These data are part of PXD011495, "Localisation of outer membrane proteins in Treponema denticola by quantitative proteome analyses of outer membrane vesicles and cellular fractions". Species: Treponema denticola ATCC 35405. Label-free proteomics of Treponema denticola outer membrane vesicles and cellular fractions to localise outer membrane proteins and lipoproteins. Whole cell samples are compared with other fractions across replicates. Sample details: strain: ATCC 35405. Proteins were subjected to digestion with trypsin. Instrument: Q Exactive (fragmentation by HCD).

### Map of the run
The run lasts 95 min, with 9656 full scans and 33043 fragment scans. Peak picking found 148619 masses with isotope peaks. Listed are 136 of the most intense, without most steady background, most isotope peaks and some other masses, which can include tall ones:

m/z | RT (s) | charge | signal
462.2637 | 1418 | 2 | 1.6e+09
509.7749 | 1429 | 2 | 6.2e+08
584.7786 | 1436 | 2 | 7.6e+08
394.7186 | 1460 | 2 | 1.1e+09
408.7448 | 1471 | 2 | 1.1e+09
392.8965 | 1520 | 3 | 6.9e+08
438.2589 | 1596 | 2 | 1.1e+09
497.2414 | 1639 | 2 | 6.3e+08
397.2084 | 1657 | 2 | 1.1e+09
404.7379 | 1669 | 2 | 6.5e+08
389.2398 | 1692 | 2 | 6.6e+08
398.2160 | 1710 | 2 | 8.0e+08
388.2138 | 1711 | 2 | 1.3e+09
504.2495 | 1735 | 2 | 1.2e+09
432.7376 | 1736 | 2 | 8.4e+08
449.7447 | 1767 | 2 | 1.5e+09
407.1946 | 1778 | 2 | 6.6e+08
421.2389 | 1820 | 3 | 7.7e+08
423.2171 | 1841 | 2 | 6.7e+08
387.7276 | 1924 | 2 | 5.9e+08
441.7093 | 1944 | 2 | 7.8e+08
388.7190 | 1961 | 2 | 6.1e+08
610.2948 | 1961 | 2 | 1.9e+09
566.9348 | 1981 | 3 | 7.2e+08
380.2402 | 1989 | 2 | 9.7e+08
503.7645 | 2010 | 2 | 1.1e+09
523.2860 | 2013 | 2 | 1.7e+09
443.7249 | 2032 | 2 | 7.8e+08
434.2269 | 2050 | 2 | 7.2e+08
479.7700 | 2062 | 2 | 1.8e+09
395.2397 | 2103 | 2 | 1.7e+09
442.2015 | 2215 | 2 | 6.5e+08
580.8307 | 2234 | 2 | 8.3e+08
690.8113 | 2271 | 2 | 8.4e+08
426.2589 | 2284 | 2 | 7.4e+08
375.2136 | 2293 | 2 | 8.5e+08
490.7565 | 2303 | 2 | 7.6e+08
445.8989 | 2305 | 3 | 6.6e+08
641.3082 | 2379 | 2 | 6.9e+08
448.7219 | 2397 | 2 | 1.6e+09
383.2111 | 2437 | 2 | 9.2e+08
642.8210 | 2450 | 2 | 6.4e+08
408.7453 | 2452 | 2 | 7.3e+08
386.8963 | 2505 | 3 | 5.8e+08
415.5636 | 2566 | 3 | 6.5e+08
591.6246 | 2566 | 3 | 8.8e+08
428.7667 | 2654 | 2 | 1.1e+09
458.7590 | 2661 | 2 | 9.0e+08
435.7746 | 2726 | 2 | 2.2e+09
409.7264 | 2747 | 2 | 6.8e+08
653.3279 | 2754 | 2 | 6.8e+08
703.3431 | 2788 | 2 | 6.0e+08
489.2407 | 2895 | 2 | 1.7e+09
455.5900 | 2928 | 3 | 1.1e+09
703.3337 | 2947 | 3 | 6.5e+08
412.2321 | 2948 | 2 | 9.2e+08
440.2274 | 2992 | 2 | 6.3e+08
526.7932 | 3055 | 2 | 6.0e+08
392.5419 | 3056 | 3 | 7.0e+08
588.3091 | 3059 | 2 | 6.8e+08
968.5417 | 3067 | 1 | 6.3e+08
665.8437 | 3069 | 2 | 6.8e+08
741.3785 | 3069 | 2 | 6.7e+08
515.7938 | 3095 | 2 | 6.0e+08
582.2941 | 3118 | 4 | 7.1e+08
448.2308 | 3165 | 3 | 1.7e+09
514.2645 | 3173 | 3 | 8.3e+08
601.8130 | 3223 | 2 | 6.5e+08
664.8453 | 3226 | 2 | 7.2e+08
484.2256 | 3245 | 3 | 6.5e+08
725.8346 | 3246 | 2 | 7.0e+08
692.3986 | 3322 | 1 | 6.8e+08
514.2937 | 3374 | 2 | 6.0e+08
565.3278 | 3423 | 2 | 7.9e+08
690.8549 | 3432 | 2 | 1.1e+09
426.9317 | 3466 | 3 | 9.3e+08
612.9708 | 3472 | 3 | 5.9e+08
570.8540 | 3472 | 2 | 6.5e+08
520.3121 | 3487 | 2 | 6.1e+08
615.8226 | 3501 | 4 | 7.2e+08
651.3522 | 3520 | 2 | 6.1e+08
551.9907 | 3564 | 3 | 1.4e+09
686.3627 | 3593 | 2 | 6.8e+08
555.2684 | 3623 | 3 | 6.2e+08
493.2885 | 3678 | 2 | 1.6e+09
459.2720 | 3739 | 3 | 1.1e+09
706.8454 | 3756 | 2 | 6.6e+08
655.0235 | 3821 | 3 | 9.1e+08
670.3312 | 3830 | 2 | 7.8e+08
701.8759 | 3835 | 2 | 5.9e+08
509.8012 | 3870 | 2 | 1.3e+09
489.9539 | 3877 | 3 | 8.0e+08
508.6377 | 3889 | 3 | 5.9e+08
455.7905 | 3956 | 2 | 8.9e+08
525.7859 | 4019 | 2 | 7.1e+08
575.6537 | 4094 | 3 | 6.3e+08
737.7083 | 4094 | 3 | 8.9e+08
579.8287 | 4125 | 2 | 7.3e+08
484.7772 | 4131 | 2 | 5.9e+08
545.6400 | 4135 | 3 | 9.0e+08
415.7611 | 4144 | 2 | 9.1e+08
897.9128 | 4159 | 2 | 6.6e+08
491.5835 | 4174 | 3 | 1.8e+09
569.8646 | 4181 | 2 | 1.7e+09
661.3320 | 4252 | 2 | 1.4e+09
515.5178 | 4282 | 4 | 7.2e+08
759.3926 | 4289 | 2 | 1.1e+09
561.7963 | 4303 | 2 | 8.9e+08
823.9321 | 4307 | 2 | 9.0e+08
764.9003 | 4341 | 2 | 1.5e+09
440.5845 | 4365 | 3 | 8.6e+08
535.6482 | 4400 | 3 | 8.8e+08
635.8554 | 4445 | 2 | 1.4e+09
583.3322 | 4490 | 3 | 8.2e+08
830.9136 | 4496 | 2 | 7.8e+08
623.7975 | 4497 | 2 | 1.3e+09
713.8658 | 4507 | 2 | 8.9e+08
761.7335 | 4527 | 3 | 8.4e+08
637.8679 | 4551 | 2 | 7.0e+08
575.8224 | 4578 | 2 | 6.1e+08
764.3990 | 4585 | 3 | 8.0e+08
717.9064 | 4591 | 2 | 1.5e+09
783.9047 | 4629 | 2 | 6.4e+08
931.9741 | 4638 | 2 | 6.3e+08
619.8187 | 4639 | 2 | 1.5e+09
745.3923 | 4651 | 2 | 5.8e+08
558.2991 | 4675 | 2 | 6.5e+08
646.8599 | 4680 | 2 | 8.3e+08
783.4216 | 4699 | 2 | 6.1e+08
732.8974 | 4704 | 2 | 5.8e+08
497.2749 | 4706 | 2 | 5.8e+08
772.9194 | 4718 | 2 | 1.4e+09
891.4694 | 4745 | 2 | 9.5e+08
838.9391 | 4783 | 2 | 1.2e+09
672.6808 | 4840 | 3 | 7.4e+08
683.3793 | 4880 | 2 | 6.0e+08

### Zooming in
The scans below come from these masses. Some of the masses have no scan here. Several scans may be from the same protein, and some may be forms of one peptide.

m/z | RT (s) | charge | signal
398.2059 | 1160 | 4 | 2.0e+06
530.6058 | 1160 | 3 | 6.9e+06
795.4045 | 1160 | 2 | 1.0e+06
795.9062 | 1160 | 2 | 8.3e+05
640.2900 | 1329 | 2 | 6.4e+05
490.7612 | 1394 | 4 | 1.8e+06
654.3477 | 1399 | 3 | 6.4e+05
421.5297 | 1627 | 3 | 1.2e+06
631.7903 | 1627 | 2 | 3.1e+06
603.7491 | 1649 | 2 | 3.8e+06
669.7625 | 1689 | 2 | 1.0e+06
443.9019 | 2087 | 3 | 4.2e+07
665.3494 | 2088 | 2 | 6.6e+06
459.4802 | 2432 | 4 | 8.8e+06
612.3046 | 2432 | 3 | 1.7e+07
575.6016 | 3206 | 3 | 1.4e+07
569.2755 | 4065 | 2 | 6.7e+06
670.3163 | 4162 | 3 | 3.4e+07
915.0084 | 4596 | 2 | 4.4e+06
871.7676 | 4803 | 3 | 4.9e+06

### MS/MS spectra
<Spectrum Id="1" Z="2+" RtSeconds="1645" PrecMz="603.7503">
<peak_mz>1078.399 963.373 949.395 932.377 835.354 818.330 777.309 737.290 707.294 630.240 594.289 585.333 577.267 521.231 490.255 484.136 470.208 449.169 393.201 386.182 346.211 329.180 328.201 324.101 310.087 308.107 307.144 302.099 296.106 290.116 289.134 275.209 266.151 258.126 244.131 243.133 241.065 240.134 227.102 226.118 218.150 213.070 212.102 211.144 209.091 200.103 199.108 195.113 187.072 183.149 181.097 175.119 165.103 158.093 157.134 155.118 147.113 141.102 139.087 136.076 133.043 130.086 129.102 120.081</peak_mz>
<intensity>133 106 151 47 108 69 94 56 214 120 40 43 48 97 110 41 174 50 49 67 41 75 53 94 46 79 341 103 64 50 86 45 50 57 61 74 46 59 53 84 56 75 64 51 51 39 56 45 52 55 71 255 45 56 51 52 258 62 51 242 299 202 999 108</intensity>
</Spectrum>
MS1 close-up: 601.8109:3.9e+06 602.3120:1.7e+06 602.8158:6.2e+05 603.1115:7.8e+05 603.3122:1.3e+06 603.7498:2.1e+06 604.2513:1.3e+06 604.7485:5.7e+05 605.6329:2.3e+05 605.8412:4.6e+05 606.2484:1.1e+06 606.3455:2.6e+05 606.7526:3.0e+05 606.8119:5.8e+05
Annotated peaks: y1 +K 147.113, y2 +C[+57.0215] 307.144, y3 +Y 470.208, y4 +C[+57.0215] 630.240, y5 +F 777.309, y7 +GE 963.373, y8 +D 1078.399, b2 +KD 244.131, b5 +GEF 577.267, b5^2 289.134, b6 +C[+57.0215] 737.290, y1-18 129.102, y1-17 130.086, y2-17 290.116, b2-18 226.118, b2-17 227.102, int(DGE) 302.099, int(DGEF) 449.169, int(C[+57.0215]YC[+57.0215]) 484.136, immonium F 120.081, immonium C(cam) 133.043, immonium Y 136.076
Candidates:
#1 KDGEFC[+57.0215]YC[+57.0215]K, near certain

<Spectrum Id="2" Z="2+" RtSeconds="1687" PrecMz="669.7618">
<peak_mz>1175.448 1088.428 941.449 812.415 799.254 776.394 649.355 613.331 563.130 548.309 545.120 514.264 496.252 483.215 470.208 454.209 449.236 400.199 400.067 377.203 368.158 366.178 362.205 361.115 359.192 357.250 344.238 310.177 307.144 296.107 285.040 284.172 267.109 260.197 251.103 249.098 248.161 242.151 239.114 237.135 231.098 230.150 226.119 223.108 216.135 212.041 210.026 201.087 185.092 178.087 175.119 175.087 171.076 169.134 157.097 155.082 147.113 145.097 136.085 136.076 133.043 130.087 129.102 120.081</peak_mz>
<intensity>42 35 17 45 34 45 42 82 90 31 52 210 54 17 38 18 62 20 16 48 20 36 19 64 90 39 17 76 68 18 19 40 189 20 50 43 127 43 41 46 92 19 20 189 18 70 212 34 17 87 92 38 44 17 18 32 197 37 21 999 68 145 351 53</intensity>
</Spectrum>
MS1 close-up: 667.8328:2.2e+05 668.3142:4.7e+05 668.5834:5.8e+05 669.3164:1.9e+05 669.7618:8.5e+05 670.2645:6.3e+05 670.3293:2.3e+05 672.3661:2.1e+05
Annotated peaks: -
Candidates: unknown

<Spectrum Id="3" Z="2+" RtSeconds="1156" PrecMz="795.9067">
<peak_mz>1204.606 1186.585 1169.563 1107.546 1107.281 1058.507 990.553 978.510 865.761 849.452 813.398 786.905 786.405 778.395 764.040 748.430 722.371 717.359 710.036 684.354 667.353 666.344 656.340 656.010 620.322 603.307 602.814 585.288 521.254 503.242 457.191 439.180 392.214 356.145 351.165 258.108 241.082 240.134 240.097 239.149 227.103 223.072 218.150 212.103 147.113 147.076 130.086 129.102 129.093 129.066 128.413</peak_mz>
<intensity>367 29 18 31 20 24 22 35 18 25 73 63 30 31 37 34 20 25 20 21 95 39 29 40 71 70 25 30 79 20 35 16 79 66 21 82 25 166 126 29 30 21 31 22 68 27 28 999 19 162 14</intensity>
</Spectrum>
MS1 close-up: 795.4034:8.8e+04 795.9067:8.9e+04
Annotated peaks: y1 +K 147.113, y2 +A 218.150, y4 +SS 392.214, y5 +E 521.254, y6 +V 620.322, y7 +K 748.430, y8 +T 849.452, y9 +E 978.510, y10 +E 1107.546, y11 +P 1204.606, y11^2 602.814, b2 +EQ 258.108, y1-18 129.102, y1-17 130.086, y5-18 503.242, y6-17 603.307, y11-18 1186.585, y13-17^2 722.371, b2-18 240.097, b2-17 241.082, precursor-18^2 786.405, precursor-17^2 786.905, int(PEE) 356.145, int(PEET) 457.191, int(PEETK) 585.288, int(PEETKV) 684.354
Candidates:
#1 EQKPEETKVESSAK with an M+1 precursor, near certain

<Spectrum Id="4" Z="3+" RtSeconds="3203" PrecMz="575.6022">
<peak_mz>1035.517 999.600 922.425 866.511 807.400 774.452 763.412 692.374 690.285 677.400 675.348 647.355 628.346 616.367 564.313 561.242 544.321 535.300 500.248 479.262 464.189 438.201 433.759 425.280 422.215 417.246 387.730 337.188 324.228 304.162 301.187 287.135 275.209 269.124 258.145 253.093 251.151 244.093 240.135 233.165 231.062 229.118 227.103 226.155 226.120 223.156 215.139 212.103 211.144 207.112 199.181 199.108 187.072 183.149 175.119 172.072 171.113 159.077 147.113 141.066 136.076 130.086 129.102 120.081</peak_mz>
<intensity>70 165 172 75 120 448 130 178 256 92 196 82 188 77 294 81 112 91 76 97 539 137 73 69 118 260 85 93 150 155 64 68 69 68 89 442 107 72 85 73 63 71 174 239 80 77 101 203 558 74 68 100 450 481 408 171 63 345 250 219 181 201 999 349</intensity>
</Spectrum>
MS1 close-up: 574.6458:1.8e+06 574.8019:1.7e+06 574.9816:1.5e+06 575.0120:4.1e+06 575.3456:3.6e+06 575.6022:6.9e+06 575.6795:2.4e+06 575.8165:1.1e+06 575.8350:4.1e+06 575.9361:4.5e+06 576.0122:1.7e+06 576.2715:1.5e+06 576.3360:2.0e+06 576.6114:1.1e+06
Annotated peaks: y1 +R 175.119, y2 +E 304.162, y3 +I 417.246, y4 +F 564.313, y5 +Q 692.374, y6 +D 807.400, y7 +D 922.425, y8 +I 1035.517, b2 +DH 253.093, b4 +PN 464.189, b5 +P 561.242, b6 +E 690.285, y2-17 287.135, y5-17 675.348, int(PNPE) 438.201, immonium F 120.081
Candidates:
#1 DHPNPEIDDQFIER, near certain
Further peaks fit a co-eluting peptide: NGIHIIDLQK (2+, m/z 575.83): y1 147.113, b2 172.072, b4 422.215, b5 535.300, y5 616.367, b7 763.412, y7 866.511

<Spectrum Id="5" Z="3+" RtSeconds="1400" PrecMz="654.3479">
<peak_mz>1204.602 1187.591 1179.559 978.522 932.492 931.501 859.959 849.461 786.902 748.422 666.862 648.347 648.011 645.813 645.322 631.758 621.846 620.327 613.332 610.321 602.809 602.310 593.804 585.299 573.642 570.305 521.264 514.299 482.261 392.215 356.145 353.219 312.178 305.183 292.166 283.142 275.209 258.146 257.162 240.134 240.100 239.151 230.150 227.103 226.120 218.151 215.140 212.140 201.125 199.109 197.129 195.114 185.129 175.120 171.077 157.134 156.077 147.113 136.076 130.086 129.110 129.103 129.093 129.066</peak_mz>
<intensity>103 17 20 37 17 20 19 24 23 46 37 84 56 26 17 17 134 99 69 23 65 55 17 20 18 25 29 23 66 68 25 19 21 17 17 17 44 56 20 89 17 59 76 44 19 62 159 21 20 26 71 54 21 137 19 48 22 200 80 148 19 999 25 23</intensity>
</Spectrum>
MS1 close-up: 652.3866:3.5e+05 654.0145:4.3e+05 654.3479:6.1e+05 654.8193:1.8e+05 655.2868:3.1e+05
Annotated peaks: y1 +K 147.113, y2 +A 218.151, y3 +S 305.183, y4 +S 392.215, y6 +VE 620.327, y7 +K 748.422, y9 +ET 978.522, y11 +PE 1204.602, y11^2 602.809, y12^2 +K 666.862, y1-18 129.103, y1-17 130.086, y2-17 201.125, y6-18 602.310, y11-17 1187.591, y11-18^2 593.804, y14-17^2 786.902, b3-18 353.219, b4-18 482.261, b5-18 610.321, a2 215.140, precursor-18^3 648.011, int(PEE) 356.145, int(KEQK) 514.299, precursor-18^3 iso1 648.347
Candidates:
#1 ELKEQKPEETKVESSAK with an M+1 precursor, likely
#2 EIKEQKPEETKVESSAK with an M+1 precursor, long shot

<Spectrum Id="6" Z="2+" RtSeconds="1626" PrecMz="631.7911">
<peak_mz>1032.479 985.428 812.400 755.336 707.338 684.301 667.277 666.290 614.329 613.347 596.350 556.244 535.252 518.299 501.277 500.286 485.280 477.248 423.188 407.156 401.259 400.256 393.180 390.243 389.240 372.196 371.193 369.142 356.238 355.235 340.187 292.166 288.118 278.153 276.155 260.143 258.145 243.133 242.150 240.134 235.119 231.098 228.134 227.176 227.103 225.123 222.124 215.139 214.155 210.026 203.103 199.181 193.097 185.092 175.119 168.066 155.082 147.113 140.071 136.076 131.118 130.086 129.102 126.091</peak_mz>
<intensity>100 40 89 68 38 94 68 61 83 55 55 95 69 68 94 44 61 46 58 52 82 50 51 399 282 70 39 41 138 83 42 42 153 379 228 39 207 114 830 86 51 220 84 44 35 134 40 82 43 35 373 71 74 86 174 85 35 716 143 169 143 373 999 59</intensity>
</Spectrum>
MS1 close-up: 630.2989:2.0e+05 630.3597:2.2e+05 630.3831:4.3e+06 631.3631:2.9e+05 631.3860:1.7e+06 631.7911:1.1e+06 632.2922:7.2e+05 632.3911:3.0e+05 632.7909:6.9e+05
Annotated peaks: y1 +K 147.113, y2 +M 278.153, y3 +D 393.180, y4 +Y 556.244, y5 +Q 684.301, y6 +K 812.400, y8 +GY 1032.479, b2 +TE 231.098, b3 +G 288.118, b6 +YKQ 707.338, b8 +YD 985.428, y1-18 129.102, y1-17 130.086, y2-18 260.143, y5-18 666.290, y5-17 667.277, a2 203.103, int(QYD) 407.156, int(GYKQ) 477.248, int(KQYD) 535.252, immonium Y 136.076
Candidates:
#1 TEGYKQYDMK, near certain

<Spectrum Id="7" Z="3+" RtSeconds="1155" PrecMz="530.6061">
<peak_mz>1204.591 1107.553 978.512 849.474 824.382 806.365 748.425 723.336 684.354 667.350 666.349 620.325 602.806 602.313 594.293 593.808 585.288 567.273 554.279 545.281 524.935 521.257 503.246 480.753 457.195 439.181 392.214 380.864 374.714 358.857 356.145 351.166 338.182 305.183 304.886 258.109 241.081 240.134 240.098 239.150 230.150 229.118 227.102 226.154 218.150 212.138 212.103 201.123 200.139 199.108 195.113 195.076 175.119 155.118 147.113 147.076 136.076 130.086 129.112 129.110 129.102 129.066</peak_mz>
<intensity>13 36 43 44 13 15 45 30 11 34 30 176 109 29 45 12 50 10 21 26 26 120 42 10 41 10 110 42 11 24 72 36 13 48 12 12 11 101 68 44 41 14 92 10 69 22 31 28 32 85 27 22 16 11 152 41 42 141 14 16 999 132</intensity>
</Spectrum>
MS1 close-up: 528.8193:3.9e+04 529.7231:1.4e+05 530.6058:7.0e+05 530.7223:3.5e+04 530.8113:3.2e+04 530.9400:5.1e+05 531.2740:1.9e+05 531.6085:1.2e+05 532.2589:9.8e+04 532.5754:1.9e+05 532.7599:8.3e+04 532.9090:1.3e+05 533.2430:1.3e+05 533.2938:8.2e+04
Annotated peaks: y1 +K 147.113, y2 +A 218.150, y3 +S 305.183, y4 +S 392.214, y5 +E 521.257, y6 +V 620.325, y7 +K 748.425, y7^2 374.714, y8 +T 849.474, y9 +E 978.512, y10 +E 1107.553, y10^2 554.279, y11^2 +P 602.806, b2 +EQ 258.109, y1-18 129.102, y1-17 130.086, y2-18 200.139, y2-17 201.123, y5-18 503.246, y6-18 602.313, y9-18^2 480.753, y11-18^2 593.808, b2-18 240.098, b2-17 241.081, b5-18 594.293, b6-18 723.336, b7-18 824.382, precursor-17^3 524.935, int(PE-28) 199.108, int(TK-18) 212.138, int(KP) 226.154, int(PE) 227.102, int(VE) 229.118, int(TK) 230.150, int(PEE) 356.145, int(PEET) 457.195, int(PEETK) 585.288, int(PEETKV) 684.354
Candidates:
#1 EQKPEETKVESSAK, near certain

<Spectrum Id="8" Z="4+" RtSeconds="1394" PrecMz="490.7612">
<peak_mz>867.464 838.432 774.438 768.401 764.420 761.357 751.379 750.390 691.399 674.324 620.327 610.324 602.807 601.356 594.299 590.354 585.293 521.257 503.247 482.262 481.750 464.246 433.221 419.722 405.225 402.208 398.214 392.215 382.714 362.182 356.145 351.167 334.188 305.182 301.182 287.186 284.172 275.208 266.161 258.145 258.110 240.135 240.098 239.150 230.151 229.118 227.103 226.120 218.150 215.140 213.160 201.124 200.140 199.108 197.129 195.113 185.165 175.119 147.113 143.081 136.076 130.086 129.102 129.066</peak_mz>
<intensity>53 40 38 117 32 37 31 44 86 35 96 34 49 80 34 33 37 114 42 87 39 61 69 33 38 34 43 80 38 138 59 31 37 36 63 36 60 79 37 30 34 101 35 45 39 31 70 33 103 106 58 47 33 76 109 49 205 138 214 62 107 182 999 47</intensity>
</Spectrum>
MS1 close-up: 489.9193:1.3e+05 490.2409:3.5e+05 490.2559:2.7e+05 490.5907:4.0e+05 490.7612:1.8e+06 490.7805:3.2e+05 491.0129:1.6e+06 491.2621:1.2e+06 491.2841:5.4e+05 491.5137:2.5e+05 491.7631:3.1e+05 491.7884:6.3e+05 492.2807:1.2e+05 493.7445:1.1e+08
Compared with scan 7, this peptide measures about 370.22 Da heavier. The peaks in common include scan 7's y1, y2, y3, y4, y5, y6 and y11^2.
Annotated peaks: y1 +K 147.113, y2 +A 218.150, y3 +S 305.182, y4 +S 392.215, y5 +E 521.257, y6 +V 620.327, y11^2 602.807, y11^3 402.208, y1-18 129.102, y1-17 130.086, y2-18 200.140, y2-17 201.124, y5-18 503.247, y11-17^2 594.299, b4-18 482.262, b5-18 610.324, a2 215.140, int(PEE) 356.145, int(PEETK) 585.293
Candidates:
#1 ELKEQKPEETKVESSAK, very likely

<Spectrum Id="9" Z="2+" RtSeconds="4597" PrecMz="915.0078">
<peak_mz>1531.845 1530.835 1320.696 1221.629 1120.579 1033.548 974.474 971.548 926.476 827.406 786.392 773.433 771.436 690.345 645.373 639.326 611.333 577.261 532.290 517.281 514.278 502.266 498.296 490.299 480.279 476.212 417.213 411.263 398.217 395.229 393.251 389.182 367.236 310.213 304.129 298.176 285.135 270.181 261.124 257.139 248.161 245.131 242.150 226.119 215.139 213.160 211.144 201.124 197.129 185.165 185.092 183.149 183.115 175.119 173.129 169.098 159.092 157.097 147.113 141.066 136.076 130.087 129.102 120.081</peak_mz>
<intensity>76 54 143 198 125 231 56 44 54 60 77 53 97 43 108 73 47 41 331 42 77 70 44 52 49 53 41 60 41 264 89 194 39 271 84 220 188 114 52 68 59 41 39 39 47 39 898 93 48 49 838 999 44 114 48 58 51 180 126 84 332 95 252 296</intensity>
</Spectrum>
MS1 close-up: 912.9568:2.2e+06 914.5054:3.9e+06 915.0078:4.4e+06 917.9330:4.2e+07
Annotated peaks: -
Candidates: unassigned

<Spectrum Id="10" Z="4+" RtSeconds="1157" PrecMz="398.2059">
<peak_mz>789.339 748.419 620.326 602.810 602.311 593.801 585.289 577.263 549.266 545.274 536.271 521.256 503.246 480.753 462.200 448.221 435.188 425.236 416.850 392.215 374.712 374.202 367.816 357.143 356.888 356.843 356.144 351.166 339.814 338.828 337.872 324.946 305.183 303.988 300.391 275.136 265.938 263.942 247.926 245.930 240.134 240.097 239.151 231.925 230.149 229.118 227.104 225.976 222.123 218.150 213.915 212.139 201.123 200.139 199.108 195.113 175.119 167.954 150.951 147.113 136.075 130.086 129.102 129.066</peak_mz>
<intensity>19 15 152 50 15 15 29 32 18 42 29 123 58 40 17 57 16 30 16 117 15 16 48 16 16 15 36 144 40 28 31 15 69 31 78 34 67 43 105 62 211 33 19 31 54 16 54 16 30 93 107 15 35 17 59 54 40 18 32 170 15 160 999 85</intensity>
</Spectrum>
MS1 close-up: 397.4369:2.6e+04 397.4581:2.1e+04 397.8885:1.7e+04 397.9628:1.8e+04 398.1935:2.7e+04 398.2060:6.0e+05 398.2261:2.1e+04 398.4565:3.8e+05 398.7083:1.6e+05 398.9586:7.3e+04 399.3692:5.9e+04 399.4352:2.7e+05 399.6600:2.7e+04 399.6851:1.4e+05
Same neutral mass as scan 7, at another charge and at about the same time. Recurring here: that scan's y2, y3, y4, y5, y6, y7, y7^2 and y11^2.
Annotated peaks: y1 +K 147.113, y2 +A 218.150, y3 +S 305.183, y4 +S 392.215, y5 +E 521.256, y6 +V 620.326, y7 +K 748.419, y7^2 374.712, y8^2 +T 425.236, y11^2 +PEE 602.810, y1-18 129.102, y1-17 130.086, y2-18 200.139, y2-17 201.123, y4-18 374.202, y5-18 503.246, y6-18 602.311, y9-18^2 480.753, y10-18^2 545.274, y11-18^2 593.801, b2-18 240.097, int(PEE) 356.144, int(PEETK) 585.289
Candidates:
#1 EQKPEETKVESSAK, near certain

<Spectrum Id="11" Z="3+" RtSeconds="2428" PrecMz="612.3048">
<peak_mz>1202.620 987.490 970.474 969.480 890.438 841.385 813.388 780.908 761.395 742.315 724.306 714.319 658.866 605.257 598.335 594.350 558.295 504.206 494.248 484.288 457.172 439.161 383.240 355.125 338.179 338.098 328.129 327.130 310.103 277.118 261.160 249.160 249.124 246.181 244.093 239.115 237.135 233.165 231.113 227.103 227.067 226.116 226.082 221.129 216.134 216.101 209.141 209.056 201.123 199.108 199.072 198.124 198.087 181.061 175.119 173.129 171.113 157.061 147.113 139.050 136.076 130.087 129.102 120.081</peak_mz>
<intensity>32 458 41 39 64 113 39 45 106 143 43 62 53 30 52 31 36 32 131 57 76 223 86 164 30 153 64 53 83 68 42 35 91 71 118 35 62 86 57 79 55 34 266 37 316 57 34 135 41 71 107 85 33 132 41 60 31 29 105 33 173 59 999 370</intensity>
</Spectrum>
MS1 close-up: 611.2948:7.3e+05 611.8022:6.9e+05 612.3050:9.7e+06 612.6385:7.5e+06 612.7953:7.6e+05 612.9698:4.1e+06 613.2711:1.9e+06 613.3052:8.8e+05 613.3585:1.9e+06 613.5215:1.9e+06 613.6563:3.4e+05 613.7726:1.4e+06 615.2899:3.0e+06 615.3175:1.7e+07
Annotated peaks: y1 +K 147.113, y2 +V 246.181, y3 +H 383.240, y4 +T 484.288, y5 +N 598.335, y6 +Y 761.395, y7 +E 890.438, y8 +P 987.490, y8^2 494.248, y9^2 +K 558.295, y10 +S 1202.620, b2 +EN 244.093, y1-18 129.102, y1-17 130.087, y8-18 969.480, b2-18 226.082, b2-17 227.067, b3-18 355.125, a2 216.101, int(PEYN) 504.206, int(PEYNT) 605.257, int(PEYNTH) 742.315, immonium F 120.081, immonium Y 136.076
Candidates:
#1 ENEFLSKPEYNTHVK, near certain

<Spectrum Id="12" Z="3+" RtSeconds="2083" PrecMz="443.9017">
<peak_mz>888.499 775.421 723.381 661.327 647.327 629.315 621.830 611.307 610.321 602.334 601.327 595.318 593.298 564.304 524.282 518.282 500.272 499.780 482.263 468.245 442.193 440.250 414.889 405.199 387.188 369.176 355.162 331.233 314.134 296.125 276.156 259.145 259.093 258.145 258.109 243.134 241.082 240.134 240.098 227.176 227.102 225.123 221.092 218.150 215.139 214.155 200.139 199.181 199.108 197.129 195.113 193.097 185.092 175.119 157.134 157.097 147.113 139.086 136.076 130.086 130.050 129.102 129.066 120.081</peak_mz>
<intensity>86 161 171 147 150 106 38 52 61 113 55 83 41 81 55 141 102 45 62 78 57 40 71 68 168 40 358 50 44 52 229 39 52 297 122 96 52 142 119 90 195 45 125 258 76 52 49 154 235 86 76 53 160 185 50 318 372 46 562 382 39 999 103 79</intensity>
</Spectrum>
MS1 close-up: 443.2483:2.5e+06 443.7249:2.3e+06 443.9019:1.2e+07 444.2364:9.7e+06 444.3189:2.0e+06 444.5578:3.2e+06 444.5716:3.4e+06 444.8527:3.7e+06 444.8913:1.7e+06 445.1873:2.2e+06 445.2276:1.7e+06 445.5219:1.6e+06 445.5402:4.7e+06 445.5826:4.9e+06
Annotated peaks: y1 +K 147.113, y2 +E 276.156, y3 +E 405.199, y4 +L 518.282, y5 +E 647.327, y6 +K 775.421, y7 +I 888.499, y10^2 +PEQ 621.830, y10^3 414.889, b2 +SP 185.092, b3 +E 314.134, b4 +Q 442.193, y1-18 129.102, y1-17 130.086, y2-18 258.145, y3-18 387.188, y4-18 500.272, y5-18 629.315, y8-18^2 499.780, y9-18^2 564.304, b3-18 296.125, a2 157.097, int(PEQ) 355.162, int(PEQI) 468.245
Candidates:
#1 SPEQIKELEEK, near certain

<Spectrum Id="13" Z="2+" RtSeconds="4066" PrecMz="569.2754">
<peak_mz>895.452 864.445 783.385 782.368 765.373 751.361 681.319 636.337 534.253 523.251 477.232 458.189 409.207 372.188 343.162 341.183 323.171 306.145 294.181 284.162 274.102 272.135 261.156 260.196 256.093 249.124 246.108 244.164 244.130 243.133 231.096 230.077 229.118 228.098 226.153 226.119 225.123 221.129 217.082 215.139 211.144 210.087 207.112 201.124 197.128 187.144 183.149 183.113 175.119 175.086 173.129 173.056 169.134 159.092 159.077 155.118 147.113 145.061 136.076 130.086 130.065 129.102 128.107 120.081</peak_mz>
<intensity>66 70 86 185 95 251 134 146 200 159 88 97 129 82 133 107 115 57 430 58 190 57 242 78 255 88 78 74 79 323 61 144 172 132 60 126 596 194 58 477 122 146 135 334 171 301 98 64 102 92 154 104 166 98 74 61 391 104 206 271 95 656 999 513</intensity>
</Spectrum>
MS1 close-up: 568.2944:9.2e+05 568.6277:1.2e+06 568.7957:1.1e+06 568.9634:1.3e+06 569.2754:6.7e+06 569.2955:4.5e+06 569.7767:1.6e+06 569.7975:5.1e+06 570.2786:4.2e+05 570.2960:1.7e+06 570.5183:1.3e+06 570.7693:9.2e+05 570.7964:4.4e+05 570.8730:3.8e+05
Annotated peaks: -
Candidates: no reliable match

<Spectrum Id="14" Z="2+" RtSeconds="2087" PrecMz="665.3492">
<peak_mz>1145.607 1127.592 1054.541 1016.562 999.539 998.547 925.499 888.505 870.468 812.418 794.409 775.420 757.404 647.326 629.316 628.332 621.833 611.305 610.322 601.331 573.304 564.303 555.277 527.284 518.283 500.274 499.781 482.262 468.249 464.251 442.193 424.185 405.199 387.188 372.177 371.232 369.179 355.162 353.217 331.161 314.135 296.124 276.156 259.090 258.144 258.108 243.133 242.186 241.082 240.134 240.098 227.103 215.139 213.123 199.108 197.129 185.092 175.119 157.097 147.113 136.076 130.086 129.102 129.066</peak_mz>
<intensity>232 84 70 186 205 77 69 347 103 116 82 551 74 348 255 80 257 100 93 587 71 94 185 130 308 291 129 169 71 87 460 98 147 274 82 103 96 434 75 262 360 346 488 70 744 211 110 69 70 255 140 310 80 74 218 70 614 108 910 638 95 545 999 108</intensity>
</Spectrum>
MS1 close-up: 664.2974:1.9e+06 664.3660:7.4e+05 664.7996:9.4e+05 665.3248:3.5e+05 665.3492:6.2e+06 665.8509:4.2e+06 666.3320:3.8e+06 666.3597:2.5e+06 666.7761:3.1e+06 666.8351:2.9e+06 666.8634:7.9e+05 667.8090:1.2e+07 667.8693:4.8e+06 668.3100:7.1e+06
The same neutral mass as scan 12, at another charge and at about the same time. Shared peaks include that scan's y1, y2, y3, y4, y5, y6, y7 and y10^2.
Annotated peaks: y1 +K 147.113, y2 +E 276.156, y3 +E 405.199, y4 +L 518.283, y5 +E 647.326, y6 +K 775.420, y7 +I 888.505, y8 +Q 1016.562, y9 +E 1145.607, y9^2 573.304, y10^2 +P 621.833, b2 +SP 185.092, b3 +E 314.135, b4 +Q 442.193, b5 +I 555.277, b7 +KE 812.418, b8 +L 925.499, b9 +E 1054.541, y1-18 129.102, y1-17 130.086, y2-18 258.144, y3-18 387.188, y4-18 500.274, y5-18 629.316, y6-18 757.404, y8-18 998.547, y8-17 999.539, y8-18^2 499.781, y9-18 1127.592, y9-18^2 564.303, b3-18 296.124, b4-18 424.185, b7-18 794.409, a2 157.097, a5 527.284, int(PE-28) 199.108, int(EL-28) 215.139, int(PE) 227.103, int(EQ-18) 240.098, int(EE-18) 241.082, int(IK) 242.186, int(EL) 243.133, int(EQ) 258.108, int(EE) 259.090, int(IKE-18) 353.217, int(PEQ) 355.162, int(IKE) 371.232, int(ELE) 372.177, int(PEQI) 468.249
Candidates:
#1 SPEQIKELEEK, near certain

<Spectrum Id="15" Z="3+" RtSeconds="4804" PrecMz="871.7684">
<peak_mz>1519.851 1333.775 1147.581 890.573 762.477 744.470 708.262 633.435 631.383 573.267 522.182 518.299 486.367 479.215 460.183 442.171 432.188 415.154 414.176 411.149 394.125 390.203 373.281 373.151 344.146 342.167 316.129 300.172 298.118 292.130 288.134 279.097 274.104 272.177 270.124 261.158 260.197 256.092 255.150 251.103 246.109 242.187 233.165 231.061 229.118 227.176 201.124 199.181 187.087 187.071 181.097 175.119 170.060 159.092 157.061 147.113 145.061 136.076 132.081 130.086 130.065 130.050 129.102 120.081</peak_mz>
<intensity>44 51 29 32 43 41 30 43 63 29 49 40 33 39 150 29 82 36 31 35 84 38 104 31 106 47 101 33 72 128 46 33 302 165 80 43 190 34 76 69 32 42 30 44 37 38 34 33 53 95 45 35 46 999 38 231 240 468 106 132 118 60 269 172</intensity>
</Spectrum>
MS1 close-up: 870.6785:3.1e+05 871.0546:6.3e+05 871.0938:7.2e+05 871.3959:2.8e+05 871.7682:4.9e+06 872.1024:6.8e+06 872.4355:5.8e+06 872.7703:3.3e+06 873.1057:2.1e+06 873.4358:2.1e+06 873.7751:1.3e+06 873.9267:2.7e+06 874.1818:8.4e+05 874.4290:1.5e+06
Annotated peaks: y1 +K 147.113, y2 +L 260.197, y3 +L 373.281, y4 +I 486.367, y5 +F 633.435, y6 +E 762.477, y7 +K 890.573, y11 1333.775, y12 +W 1519.851, b2 +SG 145.061, b3 +E 274.104, b4 +W 460.183, b5 +I 573.267, y1-18 129.102, y1-17 130.086, y2-18 242.187, y6-18 744.470, b3-18 256.092, b4-18 442.171, a3 246.109, a4 432.188, int(GE) 187.071, int(IL-28) 199.181, int(ID-28) 201.124, int(IL) 227.176, int(ID) 229.118, int(DD) 231.061, int(FI-28) 233.165, int(DY-28) 251.103, int(FI) 261.158, int(WI-28) 272.177, int(DY) 279.097, int(EW-28) 288.134, int(YQ) 292.130, int(EW-18) 298.118, int(WI) 300.172, int(EW) 316.129, int(IDD) 344.146, int(GEW) 373.151, int(EFI) 390.203, int(DDY) 394.125, int(LKEF) 518.299, int(DDYQ) 522.182, immonium F 120.081, immonium Y 136.076, immonium W 159.092
Candidates:
#1 SGEWIDDYQWNDTLKEFILLK, near certain

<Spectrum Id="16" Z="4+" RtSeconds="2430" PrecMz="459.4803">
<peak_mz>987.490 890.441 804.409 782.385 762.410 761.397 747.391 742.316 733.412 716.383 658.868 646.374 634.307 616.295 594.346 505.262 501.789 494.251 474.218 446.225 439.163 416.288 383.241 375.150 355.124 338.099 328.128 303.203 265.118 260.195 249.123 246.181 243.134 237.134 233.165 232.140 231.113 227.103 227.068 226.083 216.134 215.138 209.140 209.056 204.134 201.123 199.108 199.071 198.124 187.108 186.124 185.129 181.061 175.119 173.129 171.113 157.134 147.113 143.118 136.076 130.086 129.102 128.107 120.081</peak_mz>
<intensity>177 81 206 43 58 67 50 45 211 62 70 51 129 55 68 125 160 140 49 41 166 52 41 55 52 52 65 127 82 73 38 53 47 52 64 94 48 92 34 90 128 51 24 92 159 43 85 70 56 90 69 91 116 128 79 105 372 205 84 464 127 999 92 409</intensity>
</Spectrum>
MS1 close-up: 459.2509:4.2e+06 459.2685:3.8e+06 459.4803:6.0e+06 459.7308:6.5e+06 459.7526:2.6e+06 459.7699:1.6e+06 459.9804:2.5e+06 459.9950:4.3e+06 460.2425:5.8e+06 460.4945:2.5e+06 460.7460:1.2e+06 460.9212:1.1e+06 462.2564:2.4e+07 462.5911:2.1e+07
The same neutral mass as scan 11, in a different charge state and at about the same time. The peaks in common include that scan's y1, y2, y3, y6, y7, y8 and y8^2.
Annotated peaks: y1 +K 147.113, y2 +V 246.181, y3 +H 383.241, y6 +YNT 761.397, y7 +E 890.441, y8 +P 987.490, y8^2 494.251, y1-18 129.102, y1-17 130.086, b2-18 226.083, b2-17 227.068, b3-18 355.124, int(PEYNTH) 742.316, immonium F 120.081, immonium Y 136.076
Candidates:
#1 ENEFLSKPEYNTHVK, very likely

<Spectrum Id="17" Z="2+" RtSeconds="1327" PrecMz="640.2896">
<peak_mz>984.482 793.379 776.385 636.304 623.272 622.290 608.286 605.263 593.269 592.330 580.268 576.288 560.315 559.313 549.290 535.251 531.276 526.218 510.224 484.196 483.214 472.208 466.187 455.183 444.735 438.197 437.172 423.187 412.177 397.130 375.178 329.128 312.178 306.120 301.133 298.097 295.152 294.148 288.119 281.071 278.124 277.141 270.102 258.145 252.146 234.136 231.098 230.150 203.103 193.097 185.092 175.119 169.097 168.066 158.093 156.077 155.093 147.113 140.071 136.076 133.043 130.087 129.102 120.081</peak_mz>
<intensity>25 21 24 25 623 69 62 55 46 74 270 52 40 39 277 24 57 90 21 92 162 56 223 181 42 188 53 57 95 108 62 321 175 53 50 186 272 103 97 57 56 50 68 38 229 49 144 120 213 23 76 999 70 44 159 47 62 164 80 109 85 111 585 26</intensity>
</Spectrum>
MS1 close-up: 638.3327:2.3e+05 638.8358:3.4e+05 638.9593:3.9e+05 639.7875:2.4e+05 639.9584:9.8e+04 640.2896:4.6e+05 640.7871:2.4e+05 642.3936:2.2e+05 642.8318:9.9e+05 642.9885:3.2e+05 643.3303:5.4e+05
Annotated peaks: y1 +K 147.113, y2 +M[+15.9949] 294.148, b2 +TE 231.098, b3 +G 288.119, y1-18 129.102, y1-17 130.087, y2-64 230.150, y8-64 984.482, y9-18^2 580.268, a2 203.103, immonium Y 136.076
Candidates:
#1 TEGYKQYDM[+15.9949]K with an M+1 precursor, long shot

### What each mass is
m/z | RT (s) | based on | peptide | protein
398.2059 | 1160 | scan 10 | EQKPEETKVESSAK | Lipoprotein (Q73QM0)
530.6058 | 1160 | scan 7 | EQKPEETKVESSAK | Lipoprotein (Q73QM0)
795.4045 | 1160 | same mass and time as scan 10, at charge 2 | EQKPEETKVESSAK | Lipoprotein (Q73QM0)
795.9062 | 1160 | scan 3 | EQKPEETKVESSAK with an M+1 precursor | Lipoprotein (Q73QM0)
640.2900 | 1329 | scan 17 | TEGYKQYDM[+15.9949]K with an M+1 precursor (only a guess) | Lipoprotein (Q73QM0), if the peptide is right
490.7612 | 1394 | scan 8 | ELKEQKPEETKVESSAK | Lipoprotein (Q73QM0)
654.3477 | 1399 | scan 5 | ELKEQKPEETKVESSAK with an M+1 precursor (I or L uncertain) | Lipoprotein (Q73QM0)
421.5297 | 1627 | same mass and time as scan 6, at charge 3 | TEGYKQYDMK | Lipoprotein (Q73QM0)
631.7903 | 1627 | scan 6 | TEGYKQYDMK | Lipoprotein (Q73QM0)
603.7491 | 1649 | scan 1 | KDGEFC[+57.0215]YC[+57.0215]K | Lipoprotein (Q73QM0)
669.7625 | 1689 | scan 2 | unlabelled | -
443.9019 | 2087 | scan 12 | SPEQIKELEEK | Lipoprotein (Q73QM0)
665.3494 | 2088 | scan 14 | SPEQIKELEEK | Lipoprotein (Q73QM0)
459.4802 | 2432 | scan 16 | ENEFLSKPEYNTHVK | Lipoprotein (Q73QM0)
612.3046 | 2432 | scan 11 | ENEFLSKPEYNTHVK | Lipoprotein (Q73QM0)
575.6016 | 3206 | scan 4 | DHPNPEIDDQFIER | Lipoprotein (Q73QM0)
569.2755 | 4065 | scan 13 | unlabelled | -
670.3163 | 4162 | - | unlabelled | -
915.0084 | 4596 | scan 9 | unlabelled | -
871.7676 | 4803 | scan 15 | SGEWIDDYQWNDTLKEFILLK | Lipoprotein (Q73QM0)

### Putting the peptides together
- Scans 1, 3, 4, 5, 6, 7, 8, 10, 11, 12, 14, 15 and 16: 8 peptides of Lipoprotein (TDE_0423, Q73QM0). These scans cover residues 24-40, 45-70, 133-141, 237-246, 270-283 and 395-415 of its 421 residues. Scan 17 may belong here too.